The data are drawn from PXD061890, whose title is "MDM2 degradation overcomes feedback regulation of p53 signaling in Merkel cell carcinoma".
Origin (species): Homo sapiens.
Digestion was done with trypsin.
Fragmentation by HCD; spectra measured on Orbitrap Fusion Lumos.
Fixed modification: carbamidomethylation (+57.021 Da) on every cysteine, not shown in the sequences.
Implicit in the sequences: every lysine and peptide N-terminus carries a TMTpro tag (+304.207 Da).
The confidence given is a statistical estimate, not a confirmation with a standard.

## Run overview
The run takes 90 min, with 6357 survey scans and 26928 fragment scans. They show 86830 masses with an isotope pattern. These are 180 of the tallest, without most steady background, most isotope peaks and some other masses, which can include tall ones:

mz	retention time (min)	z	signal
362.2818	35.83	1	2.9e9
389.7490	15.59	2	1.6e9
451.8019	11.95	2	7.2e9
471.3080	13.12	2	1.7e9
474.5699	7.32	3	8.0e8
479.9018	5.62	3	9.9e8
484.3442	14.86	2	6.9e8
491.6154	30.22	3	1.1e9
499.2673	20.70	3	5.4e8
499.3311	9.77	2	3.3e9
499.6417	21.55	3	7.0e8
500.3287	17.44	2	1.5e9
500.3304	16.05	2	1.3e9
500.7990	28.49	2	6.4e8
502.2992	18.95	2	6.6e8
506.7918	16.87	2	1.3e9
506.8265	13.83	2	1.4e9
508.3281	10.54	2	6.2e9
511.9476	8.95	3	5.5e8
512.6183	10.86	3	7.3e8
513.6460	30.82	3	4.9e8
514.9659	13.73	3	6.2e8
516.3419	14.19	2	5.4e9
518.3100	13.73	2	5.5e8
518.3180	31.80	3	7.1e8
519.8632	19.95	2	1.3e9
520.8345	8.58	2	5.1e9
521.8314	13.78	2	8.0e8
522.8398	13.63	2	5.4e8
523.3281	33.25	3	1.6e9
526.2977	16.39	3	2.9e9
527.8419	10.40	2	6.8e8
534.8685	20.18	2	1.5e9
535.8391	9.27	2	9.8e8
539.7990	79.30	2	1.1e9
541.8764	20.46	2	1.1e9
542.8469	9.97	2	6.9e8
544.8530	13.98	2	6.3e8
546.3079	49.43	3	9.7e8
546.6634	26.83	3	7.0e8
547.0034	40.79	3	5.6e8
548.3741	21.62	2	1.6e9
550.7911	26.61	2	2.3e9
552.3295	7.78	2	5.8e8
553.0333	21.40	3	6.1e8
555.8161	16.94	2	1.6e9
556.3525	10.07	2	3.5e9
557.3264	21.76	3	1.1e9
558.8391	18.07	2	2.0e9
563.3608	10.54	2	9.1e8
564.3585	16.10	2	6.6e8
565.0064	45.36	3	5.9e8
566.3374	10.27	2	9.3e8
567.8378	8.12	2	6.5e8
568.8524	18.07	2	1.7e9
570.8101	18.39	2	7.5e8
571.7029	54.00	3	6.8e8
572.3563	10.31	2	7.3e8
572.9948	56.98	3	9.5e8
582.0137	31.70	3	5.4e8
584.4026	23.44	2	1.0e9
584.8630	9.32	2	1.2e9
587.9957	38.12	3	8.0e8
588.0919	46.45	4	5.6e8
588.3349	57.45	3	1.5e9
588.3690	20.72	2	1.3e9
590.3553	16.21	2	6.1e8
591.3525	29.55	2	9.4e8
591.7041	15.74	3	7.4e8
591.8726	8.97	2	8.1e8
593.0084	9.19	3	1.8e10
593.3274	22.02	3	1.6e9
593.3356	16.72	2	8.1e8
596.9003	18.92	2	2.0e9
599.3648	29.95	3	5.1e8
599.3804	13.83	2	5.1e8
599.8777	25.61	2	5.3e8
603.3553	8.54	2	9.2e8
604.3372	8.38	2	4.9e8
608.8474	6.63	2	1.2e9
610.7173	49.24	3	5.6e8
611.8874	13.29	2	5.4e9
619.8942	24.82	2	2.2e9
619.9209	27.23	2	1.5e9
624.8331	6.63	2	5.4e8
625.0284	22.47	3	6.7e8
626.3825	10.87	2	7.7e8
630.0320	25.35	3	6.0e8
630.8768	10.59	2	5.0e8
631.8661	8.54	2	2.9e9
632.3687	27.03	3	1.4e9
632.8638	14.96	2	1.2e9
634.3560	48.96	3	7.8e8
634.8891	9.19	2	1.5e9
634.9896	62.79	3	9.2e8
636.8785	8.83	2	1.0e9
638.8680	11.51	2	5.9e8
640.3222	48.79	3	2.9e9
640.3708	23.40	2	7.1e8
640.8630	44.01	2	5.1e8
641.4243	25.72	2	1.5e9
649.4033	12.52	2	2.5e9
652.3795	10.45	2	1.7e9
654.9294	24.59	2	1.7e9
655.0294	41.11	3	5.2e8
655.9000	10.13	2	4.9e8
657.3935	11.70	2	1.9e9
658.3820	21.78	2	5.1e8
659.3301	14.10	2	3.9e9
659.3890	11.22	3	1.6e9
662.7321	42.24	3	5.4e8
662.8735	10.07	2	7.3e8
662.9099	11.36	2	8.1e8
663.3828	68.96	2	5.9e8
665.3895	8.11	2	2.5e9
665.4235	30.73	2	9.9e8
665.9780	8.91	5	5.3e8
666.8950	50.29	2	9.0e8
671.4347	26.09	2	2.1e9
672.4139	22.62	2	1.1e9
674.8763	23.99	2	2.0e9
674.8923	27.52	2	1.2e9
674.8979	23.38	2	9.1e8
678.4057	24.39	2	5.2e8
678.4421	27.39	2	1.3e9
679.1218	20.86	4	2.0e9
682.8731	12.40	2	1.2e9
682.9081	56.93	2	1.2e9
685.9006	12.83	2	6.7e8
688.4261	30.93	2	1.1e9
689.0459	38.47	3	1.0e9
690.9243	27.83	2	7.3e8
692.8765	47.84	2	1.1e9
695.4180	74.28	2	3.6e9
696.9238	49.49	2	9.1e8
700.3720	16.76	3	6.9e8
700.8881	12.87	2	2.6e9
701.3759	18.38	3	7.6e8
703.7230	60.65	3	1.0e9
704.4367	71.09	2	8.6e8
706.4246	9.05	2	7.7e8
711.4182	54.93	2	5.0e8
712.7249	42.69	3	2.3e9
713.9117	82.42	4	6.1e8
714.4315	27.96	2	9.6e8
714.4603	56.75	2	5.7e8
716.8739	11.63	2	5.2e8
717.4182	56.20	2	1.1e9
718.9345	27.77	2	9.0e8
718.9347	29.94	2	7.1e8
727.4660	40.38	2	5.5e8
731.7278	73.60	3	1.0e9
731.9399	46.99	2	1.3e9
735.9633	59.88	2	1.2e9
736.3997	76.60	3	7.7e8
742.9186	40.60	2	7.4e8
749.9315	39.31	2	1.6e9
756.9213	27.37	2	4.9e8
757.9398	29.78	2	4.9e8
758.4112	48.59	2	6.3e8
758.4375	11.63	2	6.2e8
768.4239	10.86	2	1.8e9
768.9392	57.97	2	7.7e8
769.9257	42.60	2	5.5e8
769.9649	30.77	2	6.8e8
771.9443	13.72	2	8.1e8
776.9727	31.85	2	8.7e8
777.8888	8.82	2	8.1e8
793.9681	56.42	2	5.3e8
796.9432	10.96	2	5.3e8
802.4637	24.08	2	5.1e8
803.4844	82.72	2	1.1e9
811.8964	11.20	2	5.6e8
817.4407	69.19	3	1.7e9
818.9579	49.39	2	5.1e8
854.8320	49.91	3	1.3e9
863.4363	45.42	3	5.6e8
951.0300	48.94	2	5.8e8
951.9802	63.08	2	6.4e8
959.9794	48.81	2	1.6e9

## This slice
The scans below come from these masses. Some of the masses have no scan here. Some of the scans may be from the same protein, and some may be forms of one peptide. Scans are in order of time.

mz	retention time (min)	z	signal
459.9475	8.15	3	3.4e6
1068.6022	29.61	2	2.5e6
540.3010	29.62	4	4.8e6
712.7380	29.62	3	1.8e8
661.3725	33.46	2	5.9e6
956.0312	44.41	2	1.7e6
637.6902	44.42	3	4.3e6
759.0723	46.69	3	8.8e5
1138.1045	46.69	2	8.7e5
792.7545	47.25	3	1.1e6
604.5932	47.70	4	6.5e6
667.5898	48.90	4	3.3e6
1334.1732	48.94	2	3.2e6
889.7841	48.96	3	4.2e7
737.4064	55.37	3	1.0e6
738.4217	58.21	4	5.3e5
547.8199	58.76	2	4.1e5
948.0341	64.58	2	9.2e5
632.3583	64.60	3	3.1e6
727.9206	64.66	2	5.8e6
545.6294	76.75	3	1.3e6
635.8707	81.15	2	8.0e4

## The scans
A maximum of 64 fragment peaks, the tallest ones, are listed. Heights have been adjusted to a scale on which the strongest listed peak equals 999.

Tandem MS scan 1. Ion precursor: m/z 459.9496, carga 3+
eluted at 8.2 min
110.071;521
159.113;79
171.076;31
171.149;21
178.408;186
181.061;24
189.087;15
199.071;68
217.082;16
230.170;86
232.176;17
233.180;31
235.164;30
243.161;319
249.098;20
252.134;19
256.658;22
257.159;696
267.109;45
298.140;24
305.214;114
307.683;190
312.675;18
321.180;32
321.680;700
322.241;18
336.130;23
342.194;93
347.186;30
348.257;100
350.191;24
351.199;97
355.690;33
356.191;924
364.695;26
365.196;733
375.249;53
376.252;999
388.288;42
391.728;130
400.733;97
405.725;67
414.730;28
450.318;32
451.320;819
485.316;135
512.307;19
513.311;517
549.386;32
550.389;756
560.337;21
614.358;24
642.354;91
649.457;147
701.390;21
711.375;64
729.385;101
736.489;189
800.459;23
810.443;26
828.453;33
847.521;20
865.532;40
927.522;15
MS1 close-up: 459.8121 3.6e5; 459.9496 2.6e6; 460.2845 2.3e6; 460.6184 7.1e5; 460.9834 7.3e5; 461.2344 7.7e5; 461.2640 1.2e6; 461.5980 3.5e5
Fragment annotation: 110.071: H immonium | 189.087: ES-CO internal | 199.071: ES-H2O internal | 217.082: ES internal | 249.098: HE-H2O internal | 257.159: b2++ | 267.109: HE internal | 305.214: whole tag | 312.675: b3-H2O++ | 321.680: b3++ | 348.257: a1 | 356.191: b4-H2O++ | 365.196: b4++ | 376.252: b1 | 405.725: b5-H2O++ | 414.730: b5++ | 451.320: y1 | 485.316: a2 | 513.311: b2 | 550.389: y2 | 614.358: a3 | 642.354: b3 | 649.457: y3 | 701.390: a4 | 711.375: b4-H2O | 729.385: b4 | 736.489: y4 | 800.459: a5 | 810.443: b5-H2O | 828.453: b5 | 847.521: y5-H2O | 865.532: y5 | 927.522: b6
Hits:
* AHESVVK - 0.99

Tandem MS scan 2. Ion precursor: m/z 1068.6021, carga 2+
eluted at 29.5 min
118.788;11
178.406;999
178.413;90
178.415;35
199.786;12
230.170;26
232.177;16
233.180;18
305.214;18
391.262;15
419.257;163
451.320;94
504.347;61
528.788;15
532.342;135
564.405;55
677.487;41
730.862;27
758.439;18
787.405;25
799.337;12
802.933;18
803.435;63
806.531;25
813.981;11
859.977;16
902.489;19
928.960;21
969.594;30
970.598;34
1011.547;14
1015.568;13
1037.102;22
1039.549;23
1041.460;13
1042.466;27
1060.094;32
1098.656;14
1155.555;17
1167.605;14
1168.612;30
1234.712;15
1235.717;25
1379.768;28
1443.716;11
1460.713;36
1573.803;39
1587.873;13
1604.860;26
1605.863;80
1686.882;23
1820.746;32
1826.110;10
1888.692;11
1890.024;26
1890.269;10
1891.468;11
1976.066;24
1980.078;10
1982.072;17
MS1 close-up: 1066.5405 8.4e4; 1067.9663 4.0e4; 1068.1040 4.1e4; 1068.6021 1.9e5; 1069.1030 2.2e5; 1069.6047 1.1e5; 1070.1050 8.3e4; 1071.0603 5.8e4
Fragment annotation: 305.214: whole tag | 391.262: a1 | 419.257: b1 | 451.320: y1 | 504.347: a2 | 532.342: b2 | 564.405: y2 | 677.487: y3 | 758.439: b4 | 802.933: y11++ | 806.531: y4 | 902.489: b6 | 969.594: y5 | 970.598: y5 isotope | 1011.547: a7 | 1039.549: b7 | 1060.094: precursor-NH3++ | 1167.605: b8 | 1234.712: y7 | 1604.860: y11
Hits:
* NIPEGSHQYELLK - 0.99

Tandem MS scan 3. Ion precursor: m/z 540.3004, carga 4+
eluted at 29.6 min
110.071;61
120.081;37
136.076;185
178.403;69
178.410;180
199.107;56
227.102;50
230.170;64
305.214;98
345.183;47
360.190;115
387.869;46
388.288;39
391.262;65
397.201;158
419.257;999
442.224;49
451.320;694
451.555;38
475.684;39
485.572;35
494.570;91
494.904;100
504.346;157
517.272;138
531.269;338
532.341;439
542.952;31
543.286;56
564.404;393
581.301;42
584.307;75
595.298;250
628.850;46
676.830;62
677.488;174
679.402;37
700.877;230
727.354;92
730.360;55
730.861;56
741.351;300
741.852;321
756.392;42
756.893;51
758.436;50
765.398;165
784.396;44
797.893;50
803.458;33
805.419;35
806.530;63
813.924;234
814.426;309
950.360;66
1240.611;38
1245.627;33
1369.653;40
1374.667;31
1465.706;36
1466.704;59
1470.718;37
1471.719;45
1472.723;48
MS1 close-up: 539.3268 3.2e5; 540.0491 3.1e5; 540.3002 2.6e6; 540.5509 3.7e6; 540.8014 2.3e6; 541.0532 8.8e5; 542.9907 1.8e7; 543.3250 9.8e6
Fragment annotation: none
Hits: no confident match

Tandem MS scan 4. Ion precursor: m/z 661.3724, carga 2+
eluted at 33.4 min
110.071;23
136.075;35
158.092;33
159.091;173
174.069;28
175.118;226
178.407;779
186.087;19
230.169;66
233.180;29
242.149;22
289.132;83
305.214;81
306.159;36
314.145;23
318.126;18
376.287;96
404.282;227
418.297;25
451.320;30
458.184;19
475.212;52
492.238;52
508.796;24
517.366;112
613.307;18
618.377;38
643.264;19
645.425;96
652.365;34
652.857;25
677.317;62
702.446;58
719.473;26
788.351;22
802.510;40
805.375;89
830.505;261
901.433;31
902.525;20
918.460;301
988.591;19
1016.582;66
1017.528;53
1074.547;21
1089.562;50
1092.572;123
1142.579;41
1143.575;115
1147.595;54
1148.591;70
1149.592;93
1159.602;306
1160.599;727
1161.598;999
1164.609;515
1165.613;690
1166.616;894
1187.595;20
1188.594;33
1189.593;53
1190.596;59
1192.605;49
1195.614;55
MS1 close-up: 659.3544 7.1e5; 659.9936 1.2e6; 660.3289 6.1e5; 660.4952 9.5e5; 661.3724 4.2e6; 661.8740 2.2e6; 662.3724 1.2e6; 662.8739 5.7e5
Fragment annotation: 158.092: y1-NH3 | 159.091: W immonium | 175.118: y1 | 289.132: y2-NH3 | 305.214: whole tag | 306.159: y2 | 314.145: QGQ internal | 376.287: a1 | 404.282: b1 | 475.212: y3-NH3 | 492.238: y3 | 517.366: b2 | 645.425: b3 | 652.365: precursor-H2O++ | 652.857: precursor-NH3++ | 677.317: y5 | 702.446: b4 | 788.351: y6-NH3 | 802.510: a5 | 805.375: y6 | 830.505: b5 | 901.433: y7-NH3 | 918.460: y7 | 988.591: a6 | 1016.582: b6
Hits:
* VLQGQWMR - 0.99

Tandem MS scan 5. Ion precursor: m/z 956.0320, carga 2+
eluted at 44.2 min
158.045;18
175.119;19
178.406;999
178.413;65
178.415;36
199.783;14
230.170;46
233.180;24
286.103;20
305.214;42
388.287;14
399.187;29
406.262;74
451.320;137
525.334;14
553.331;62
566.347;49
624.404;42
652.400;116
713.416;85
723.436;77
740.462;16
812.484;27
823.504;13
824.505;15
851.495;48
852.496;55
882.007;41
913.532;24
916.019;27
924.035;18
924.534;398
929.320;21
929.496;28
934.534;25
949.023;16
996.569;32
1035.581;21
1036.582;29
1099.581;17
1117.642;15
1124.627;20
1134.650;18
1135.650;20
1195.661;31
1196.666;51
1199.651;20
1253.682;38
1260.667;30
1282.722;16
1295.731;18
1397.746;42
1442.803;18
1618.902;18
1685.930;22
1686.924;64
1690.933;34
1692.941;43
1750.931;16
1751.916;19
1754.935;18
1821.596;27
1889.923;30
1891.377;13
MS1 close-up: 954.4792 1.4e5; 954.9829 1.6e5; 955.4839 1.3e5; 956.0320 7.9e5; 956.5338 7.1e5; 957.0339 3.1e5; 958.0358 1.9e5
Fragment annotation: 305.214: whole tag | 406.262: b1 | 451.320: y1 | 525.334: a2 | 553.331: b2 | 566.347: y2 | 624.404: a3 | 652.400: b3 | 713.416: y3 | 723.436: b4 | 812.484: y4 | 823.504: a5 | 851.495: b5 | 913.532: y5 | 924.035: precursor-CH4SO++ | 934.534: b6-CH4SO | 996.569: y6-CH4SO | 1035.581: b7-CH4SO | 1099.581: b7 | 1124.627: y7-CH4SO | 1134.650: b8-CH4SO | 1135.650: b8-CH4SO isotope | 1195.661: y8-CH4SO
Hits:
* TFVAQM[Oxidation]TVFDK - 0.99

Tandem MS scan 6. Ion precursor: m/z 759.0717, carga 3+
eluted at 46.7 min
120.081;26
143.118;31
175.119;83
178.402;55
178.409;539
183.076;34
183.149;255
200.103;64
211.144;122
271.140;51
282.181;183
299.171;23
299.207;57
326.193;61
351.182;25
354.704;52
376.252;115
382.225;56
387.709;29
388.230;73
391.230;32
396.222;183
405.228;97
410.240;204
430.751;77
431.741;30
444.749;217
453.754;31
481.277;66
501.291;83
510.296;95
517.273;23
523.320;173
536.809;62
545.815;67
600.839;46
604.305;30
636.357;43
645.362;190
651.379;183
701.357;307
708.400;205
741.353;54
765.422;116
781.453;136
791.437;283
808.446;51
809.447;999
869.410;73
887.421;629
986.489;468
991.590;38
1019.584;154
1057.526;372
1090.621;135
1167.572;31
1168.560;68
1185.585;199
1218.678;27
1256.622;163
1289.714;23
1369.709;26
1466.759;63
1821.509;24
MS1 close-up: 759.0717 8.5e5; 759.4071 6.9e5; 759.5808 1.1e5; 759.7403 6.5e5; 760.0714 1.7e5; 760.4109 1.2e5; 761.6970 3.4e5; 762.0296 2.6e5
Fragment annotation: 120.081: F immonium | 175.119: y1 | 183.149: PL-CO internal | 200.103: AQ internal | 211.144: PL internal | 271.140: AQA internal | 282.181: PLA internal | 299.171: QAV internal | 351.182: y6++ | 376.252: b1 | 388.230: y3 | 410.240: PLAQ internal | 481.277: PLAQA internal | 517.273: y4 | 523.320: b2 | 604.305: y5 | 651.379: b3 | 701.357: y6 | 708.400: b4 | 741.353: y7-NH3 | 781.453: a5 | 791.437: b5-H2O | 809.447: b5 | 869.410: y8-H2O | 887.421: y8 | 986.489: y9 | 991.590: a7 | 1019.584: b7 | 1057.526: y10 | 1090.621: b8 | 1167.572: y11-H2O | 1168.560: y11-NH3 | 1185.585: y11 | 1218.678: b9 | 1256.622: y12 | 1289.714: b10 | 1369.709: y13 | 1466.759: y14
Hits:
* AFQGTPLAQAVEGPSENVR - 0.99

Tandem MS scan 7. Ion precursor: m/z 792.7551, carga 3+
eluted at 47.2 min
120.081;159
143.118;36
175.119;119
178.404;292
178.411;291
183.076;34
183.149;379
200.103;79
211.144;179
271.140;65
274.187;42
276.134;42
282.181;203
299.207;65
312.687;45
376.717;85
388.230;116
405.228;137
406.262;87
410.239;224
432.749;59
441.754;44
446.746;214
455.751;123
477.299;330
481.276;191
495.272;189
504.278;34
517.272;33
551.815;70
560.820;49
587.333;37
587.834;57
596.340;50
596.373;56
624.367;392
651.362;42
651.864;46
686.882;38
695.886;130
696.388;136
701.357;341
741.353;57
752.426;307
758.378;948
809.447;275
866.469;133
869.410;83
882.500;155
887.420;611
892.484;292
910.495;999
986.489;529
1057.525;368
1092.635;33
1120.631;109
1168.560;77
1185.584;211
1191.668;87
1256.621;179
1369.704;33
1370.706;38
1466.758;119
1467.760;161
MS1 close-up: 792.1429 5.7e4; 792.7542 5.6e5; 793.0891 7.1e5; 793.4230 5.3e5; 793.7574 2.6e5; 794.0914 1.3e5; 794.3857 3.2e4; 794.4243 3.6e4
Compared with scan 6, the neutral mass is about 101.05 Da heavier. Shared peaks include scan 6's y6, y8, y9, y10, y11, y12, y13 and y14. Moved by the same mass: scan 6's b1 to 477.299 (b2 here), b2 to 624.367 (b3 here), b3 to 752.426 (b4 here), b4 to 809.447 (b5 here), b5 to 910.495 (b6 here).
Fragment annotation: 120.081: F immonium | 175.119: y1 | 183.149: PL-CO internal | 200.103: AQ internal | 211.144: PL internal | 271.140: AQA internal | 274.187: y2 | 276.134: FQ internal | 282.181: PLA internal | 388.230: y3 | 406.262: b1 | 410.239: PLAQ internal | 477.299: b2 | 481.276: PLAQA internal | 517.272: y4 | 596.373: a3 | 624.367: b3 | 701.357: y6 | 741.353: y7-NH3 | 752.426: b4 | 758.378: y7 | 809.447: b5 | 869.410: y8-H2O | 882.500: a6 | 887.420: y8 | 892.484: b6-H2O | 910.495: b6 | 986.489: y9 | 1057.525: y10 | 1092.635: a8 | 1120.631: b8 | 1168.560: y11-NH3 | 1185.584: y11 | 1191.668: b9 | 1256.621: y12 | 1369.704: y13 | 1370.706: y13 isotope | 1466.758: y14 | 1467.760: y14 isotope
Hits:
* TAFQGTPLAQAVEGPSENVR - 0.99

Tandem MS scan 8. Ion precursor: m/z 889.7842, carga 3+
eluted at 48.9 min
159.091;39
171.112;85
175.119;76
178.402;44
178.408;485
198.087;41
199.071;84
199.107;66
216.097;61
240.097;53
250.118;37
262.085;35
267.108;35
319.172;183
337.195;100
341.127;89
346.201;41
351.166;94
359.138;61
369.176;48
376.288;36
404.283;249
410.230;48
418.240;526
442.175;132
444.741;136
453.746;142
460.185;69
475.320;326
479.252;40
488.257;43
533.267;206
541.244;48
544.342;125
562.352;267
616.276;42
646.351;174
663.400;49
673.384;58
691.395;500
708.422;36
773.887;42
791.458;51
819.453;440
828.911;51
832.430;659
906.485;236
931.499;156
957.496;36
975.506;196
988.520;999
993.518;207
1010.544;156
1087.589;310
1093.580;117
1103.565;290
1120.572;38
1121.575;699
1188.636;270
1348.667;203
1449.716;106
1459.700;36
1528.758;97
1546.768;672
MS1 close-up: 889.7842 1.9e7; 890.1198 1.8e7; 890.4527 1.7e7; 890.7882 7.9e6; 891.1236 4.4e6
Fragment annotation: 159.091: W immonium | 171.112: PT-CO internal | 175.119: y1 | 198.087: QS-H2O internal | 199.107: PT internal | 216.097: QS internal | 262.085: TC internal | 319.172: y3 | 341.127: PTC-H2O internal | 359.138: PTC internal | 376.288: a1 | 404.283: b1 | 418.240: y4 | 460.185: PTCT internal | 475.320: b2 | 533.267: y5 | 544.342: b3-H2O | 562.352: b3 | 616.276: PTCTVG internal | 646.351: y6 | 663.400: a4 | 673.384: b4-H2O | 691.395: b4 | 773.887: y14++ | 791.458: a5 | 819.453: b5 | 828.911: y15-H2O++ | 832.430: y7 | 906.485: b6 | 931.499: y8 | 975.506: b7-H2O | 988.520: y9 | 993.518: b7 | 1087.589: y10 | 1093.580: a8 | 1103.565: b8-H2O | 1121.575: b8 | 1188.636: y11 | 1348.667: y12 | 1449.716: y13 | 1528.758: y14-H2O | 1546.768: y14
Hits:
* VASEQSSQPTCTVGVWIDVGSR - 0.99

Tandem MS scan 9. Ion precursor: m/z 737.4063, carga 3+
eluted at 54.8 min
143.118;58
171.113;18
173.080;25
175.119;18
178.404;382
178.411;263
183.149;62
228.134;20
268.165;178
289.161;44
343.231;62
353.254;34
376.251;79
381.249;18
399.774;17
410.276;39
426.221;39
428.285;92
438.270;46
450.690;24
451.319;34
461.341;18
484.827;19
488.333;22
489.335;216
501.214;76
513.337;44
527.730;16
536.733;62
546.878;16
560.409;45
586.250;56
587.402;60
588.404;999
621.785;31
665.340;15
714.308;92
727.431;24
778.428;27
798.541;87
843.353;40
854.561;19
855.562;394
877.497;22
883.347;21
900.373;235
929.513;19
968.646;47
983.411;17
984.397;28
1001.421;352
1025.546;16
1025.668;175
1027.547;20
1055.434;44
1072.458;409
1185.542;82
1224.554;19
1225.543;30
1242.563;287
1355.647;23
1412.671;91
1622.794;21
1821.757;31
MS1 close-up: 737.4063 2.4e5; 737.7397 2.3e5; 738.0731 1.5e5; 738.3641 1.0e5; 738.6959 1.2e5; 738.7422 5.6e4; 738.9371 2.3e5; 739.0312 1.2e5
Fragment annotation: 143.118: LG-CO internal | 171.113: LG internal | 175.119: y1 | 228.134: GIG internal | 268.165: PLG internal | 289.161: y2 | 376.251: b1 | 381.249: PLGI internal | 426.221: y3 | 438.270: PLGIG internal | 450.690: y7++ | 461.341: a2 | 489.335: b2 | 501.214: y8++ | 527.730: y9-H2O++ | 536.733: y9++ | 560.409: a3 | 586.250: y4 | 588.404: b3 | 621.785: y11++ | 714.308: y5 | 798.541: b5 | 843.353: y6 | 855.562: b6 | 883.347: y7-NH3 | 900.373: y7 | 968.646: b7 | 983.411: y8-H2O | 984.397: y8-NH3 | 1001.421: y8 | 1025.668: b8 | 1055.434: y9-NH3 | 1072.458: y9 | 1185.542: y10 | 1224.554: y11-H2O | 1225.543: y11-NH3 | 1242.563: y11 | 1355.647: y12 | 1412.671: y13 | 1622.794: y15
Hits:
* ALVPLGIGIATGEQCHNR - 0.99

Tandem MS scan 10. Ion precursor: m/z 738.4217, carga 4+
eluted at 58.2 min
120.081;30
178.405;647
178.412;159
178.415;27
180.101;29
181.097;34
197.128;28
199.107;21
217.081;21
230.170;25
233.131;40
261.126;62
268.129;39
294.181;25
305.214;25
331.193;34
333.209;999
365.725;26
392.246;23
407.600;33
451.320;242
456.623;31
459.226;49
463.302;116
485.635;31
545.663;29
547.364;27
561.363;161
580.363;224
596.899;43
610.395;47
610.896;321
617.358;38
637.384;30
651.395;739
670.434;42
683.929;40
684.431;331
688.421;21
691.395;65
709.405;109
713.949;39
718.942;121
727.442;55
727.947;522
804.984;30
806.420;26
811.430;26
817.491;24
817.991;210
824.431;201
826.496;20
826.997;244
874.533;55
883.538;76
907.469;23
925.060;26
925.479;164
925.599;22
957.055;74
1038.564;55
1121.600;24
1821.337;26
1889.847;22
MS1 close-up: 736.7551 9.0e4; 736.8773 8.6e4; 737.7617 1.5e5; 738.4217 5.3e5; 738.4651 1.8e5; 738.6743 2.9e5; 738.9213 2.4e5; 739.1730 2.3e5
Fragment annotation: 120.081: F immonium | 181.097: PT-H2O internal | 197.128: PV internal | 199.107: PT internal | 217.081: TD internal | 233.131: LM[Oxidation]-CO internal | 261.126: LM[Oxidation] internal | 305.214: whole tag | 392.246: b1 | 451.320: y1 | 459.226: PTLM[Oxidation] internal | 463.302: b3++ | 561.363: b5++ | 580.363: y2 | 610.896: b6++ | 684.431: b7++ | 691.395: y3-H2O | 709.405: y3 | 718.942: b8-H2O++ | 727.947: b8++ | 806.420: y4-H2O | 817.991: b10-H2O++ | 824.431: y4 | 826.997: b10++ | 874.533: b11-H2O++ | 883.538: b11++ | 907.469: y5-H2O | 925.479: y5 | 925.599: b3 | 957.055: b12++ | 1038.564: y6 | 1121.600: y7-CH4SO
Hits:
* STKPVVFSPTLM[Oxidation]LTDEEK - 0.99

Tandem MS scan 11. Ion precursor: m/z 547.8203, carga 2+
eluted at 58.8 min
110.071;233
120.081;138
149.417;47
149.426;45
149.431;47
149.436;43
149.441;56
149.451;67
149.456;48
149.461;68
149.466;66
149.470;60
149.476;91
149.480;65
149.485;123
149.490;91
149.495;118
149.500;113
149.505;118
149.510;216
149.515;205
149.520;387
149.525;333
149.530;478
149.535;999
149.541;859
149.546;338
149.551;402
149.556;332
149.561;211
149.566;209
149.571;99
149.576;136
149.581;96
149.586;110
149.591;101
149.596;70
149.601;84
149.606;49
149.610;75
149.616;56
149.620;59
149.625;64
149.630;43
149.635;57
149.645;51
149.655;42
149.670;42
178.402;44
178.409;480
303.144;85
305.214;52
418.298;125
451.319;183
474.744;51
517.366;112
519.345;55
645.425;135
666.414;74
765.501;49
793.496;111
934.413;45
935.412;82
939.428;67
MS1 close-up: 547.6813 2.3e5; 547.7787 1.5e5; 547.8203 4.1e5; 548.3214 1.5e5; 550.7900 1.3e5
Fragment annotation: none
Hits: no peptide assigned

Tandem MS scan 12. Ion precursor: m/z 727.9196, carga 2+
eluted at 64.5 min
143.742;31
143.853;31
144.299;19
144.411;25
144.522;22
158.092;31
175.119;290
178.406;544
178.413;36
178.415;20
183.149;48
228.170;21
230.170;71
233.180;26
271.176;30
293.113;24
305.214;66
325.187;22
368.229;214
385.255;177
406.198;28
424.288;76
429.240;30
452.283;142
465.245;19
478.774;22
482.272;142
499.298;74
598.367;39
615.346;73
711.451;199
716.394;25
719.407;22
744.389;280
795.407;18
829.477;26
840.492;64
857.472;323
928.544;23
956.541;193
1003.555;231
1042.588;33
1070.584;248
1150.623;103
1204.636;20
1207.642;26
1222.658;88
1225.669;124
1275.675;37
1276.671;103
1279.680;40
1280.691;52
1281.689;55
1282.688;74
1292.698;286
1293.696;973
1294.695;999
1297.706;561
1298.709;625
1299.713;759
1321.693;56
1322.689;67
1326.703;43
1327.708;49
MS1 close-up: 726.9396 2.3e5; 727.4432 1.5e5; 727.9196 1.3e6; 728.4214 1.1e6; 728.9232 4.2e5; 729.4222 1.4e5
Fragment annotation: 158.092: y1-NH3 | 175.119: y1 | 271.176: y2-NH3 | 305.214: whole tag | 325.187: NPL internal | 368.229: y3-NH3 | 385.255: y3 | 406.198: YEL internal | 424.288: a1 | 452.283: b1 | 482.272: y4-NH3 | 499.298: y4 | 598.367: y5 | 615.346: b2 | 711.451: y6 | 716.394: a3 | 719.407: precursor-NH3++ | 744.389: b3 | 829.477: a4 | 840.492: y7 | 857.472: b4 | 928.544: a5 | 956.541: b5 | 1003.555: y8 | 1042.588: a6 | 1070.584: b6
Hits:
* FYELVNPLR - 0.99

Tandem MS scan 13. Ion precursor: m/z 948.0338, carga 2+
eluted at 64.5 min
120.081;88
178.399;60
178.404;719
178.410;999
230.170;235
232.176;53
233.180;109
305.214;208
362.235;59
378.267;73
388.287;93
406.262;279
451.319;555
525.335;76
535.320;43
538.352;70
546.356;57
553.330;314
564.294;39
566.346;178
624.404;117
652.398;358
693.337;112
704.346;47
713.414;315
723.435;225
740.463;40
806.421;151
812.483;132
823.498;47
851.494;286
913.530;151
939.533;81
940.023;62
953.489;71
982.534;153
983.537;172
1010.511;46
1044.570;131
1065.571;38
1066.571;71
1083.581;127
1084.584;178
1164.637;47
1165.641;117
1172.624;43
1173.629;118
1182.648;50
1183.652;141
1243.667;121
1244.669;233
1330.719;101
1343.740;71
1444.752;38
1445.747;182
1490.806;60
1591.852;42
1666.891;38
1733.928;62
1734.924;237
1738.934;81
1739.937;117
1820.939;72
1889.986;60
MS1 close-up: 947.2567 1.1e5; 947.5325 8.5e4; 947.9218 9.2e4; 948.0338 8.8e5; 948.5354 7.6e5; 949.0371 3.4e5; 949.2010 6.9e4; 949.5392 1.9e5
Against scan 5, the neutral mass is about 16.00 Da lighter. The peaks in common include scan 5's b3, b4, b5, y1, y2, y3, y4 and y5. Moved by the same mass: scan 5's b7 to 1083.581.
Fragment annotation: 120.081: F immonium | 305.214: whole tag | 378.267: a1 | 406.262: b1 | 451.319: y1 | 525.335: a2 | 535.320: b2-H2O | 553.330: b2 | 566.346: y2 | 624.404: a3 | 652.398: b3 | 713.414: y3 | 723.435: b4 | 812.483: y4 | 823.498: a5 | 851.494: b5 | 913.530: y5 | 982.534: b6 | 983.537: b6 isotope | 1044.570: y6 | 1065.571: b7-H2O | 1083.581: b7 | 1164.637: b8-H2O | 1172.624: y7 | 1182.648: b8 | 1243.667: y8 | 1444.752: b10
Hits:
* TFVAQMTVFDK - 0.99

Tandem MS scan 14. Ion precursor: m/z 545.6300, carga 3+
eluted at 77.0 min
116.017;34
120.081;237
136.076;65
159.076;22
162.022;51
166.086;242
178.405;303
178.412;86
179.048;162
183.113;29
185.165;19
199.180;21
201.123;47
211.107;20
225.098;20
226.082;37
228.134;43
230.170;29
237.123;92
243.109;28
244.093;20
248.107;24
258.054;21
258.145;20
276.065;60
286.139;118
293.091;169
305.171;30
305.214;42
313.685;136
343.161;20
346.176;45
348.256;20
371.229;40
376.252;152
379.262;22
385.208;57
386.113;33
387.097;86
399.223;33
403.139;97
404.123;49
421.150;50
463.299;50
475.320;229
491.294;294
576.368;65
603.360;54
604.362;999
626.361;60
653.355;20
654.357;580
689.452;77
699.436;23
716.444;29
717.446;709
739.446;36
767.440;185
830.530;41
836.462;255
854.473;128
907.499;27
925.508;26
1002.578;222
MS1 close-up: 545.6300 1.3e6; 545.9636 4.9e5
Fragment annotation: 179.048: y1 | 228.134: VQ internal | 243.109: QN internal | 276.065: y2-NH3 | 286.139: LGD internal | 293.091: y2 | 305.214: whole tag | 348.256: a1 | 376.252: b1 | 385.208: GDIV internal | 399.223: LLGD internal | 403.139: y3-H2O | 404.123: y3-NH3 | 421.150: y3 | 475.320: b2 | 576.368: a3 | 604.362: b3 | 689.452: a4 | 699.436: b4-H2O | 717.446: b4 | 830.530: b5 | 1002.578: b7
Hits:
* AVELLGDIVQNC - 0.99

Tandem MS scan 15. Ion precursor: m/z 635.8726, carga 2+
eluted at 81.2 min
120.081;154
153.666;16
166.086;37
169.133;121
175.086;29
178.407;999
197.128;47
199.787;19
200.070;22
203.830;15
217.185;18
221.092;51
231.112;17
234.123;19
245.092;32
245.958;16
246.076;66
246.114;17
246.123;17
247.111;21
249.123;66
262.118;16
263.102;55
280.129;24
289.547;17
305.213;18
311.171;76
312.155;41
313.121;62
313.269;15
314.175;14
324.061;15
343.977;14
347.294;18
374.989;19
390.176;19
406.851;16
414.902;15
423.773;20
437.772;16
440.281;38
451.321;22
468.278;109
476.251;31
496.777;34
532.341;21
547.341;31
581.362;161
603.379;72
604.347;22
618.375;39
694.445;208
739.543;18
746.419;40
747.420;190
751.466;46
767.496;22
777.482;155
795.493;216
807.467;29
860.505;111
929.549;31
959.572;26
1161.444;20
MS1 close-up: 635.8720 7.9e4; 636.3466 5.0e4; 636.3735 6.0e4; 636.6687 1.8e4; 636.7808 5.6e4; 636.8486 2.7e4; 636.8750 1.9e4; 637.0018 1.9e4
Fragment annotation: 120.081: F immonium | 166.086: y1 | 262.118: y2-H2O | 263.102: y2-NH3 | 280.129: y2 | 305.213: whole tag | 311.171: PVN internal | 440.281: a1 | 468.278: b1 | 476.251: y4 | 581.362: b2 | 694.445: b3 | 767.496: a4 | 777.482: b4-H2O | 795.493: b4
Hits:
* YLLTPVNF - 0.99

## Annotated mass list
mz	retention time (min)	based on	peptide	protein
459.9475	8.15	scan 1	AHESVVK	COX4I1
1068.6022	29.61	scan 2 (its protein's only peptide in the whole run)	NIPEGSHQYELLK	MOB1A (or a close relative) (rests on one peptide)
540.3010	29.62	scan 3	unknown	-
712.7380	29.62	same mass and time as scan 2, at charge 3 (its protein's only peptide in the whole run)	NIPEGSHQYELLK	MOB1A (or a close relative) (rests on one peptide)
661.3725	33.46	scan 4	VLQGQWMR	UQCRC1
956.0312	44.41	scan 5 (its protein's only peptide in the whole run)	TFVAQM[Oxidation]TVFDK	SUZ12 (rests on one peptide)
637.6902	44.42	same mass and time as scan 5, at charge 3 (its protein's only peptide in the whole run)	TFVAQM[Oxidation]TVFDK	SUZ12 (rests on one peptide)
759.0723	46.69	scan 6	AFQGTPLAQAVEGPSENVR	UQCRC1
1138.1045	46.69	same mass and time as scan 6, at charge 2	AFQGTPLAQAVEGPSENVR	UQCRC1
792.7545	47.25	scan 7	TAFQGTPLAQAVEGPSENVR	UQCRC1
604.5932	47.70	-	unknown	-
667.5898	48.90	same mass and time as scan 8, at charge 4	VASEQSSQPTCTVGVWIDVGSR	UQCRC1
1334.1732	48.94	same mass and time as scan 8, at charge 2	VASEQSSQPTCTVGVWIDVGSR	UQCRC1
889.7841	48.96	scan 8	VASEQSSQPTCTVGVWIDVGSR	UQCRC1
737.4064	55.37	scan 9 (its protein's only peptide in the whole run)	ALVPLGIGIATGEQCHNR	ENOSF1 (rests on one peptide)
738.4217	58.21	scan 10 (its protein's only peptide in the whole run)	STKPVVFSPTLM[Oxidation]LTDEEK	USP8 (rests on one peptide)
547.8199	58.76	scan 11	unknown	-
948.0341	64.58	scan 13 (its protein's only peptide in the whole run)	TFVAQMTVFDK	SUZ12 (rests on one peptide)
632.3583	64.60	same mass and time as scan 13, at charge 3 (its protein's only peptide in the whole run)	TFVAQMTVFDK	SUZ12 (rests on one peptide)
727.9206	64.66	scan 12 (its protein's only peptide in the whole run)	FYELVNPLR	PIBF1 (rests on one peptide)
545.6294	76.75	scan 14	AVELLGDIVQNC	UQCRC1
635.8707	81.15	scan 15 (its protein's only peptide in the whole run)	YLLTPVNF	DCLRE1B (rests on one peptide)

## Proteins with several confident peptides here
- Scans 4, 6, 7, 8 and 14: 5 peptides of Cytochrome b-c1 complex subunit 1, mitochondrial (UQCRC1, P31930). These scans cover residues 59-80, 143-154, 190-209 and 371-378 of its 480 residues.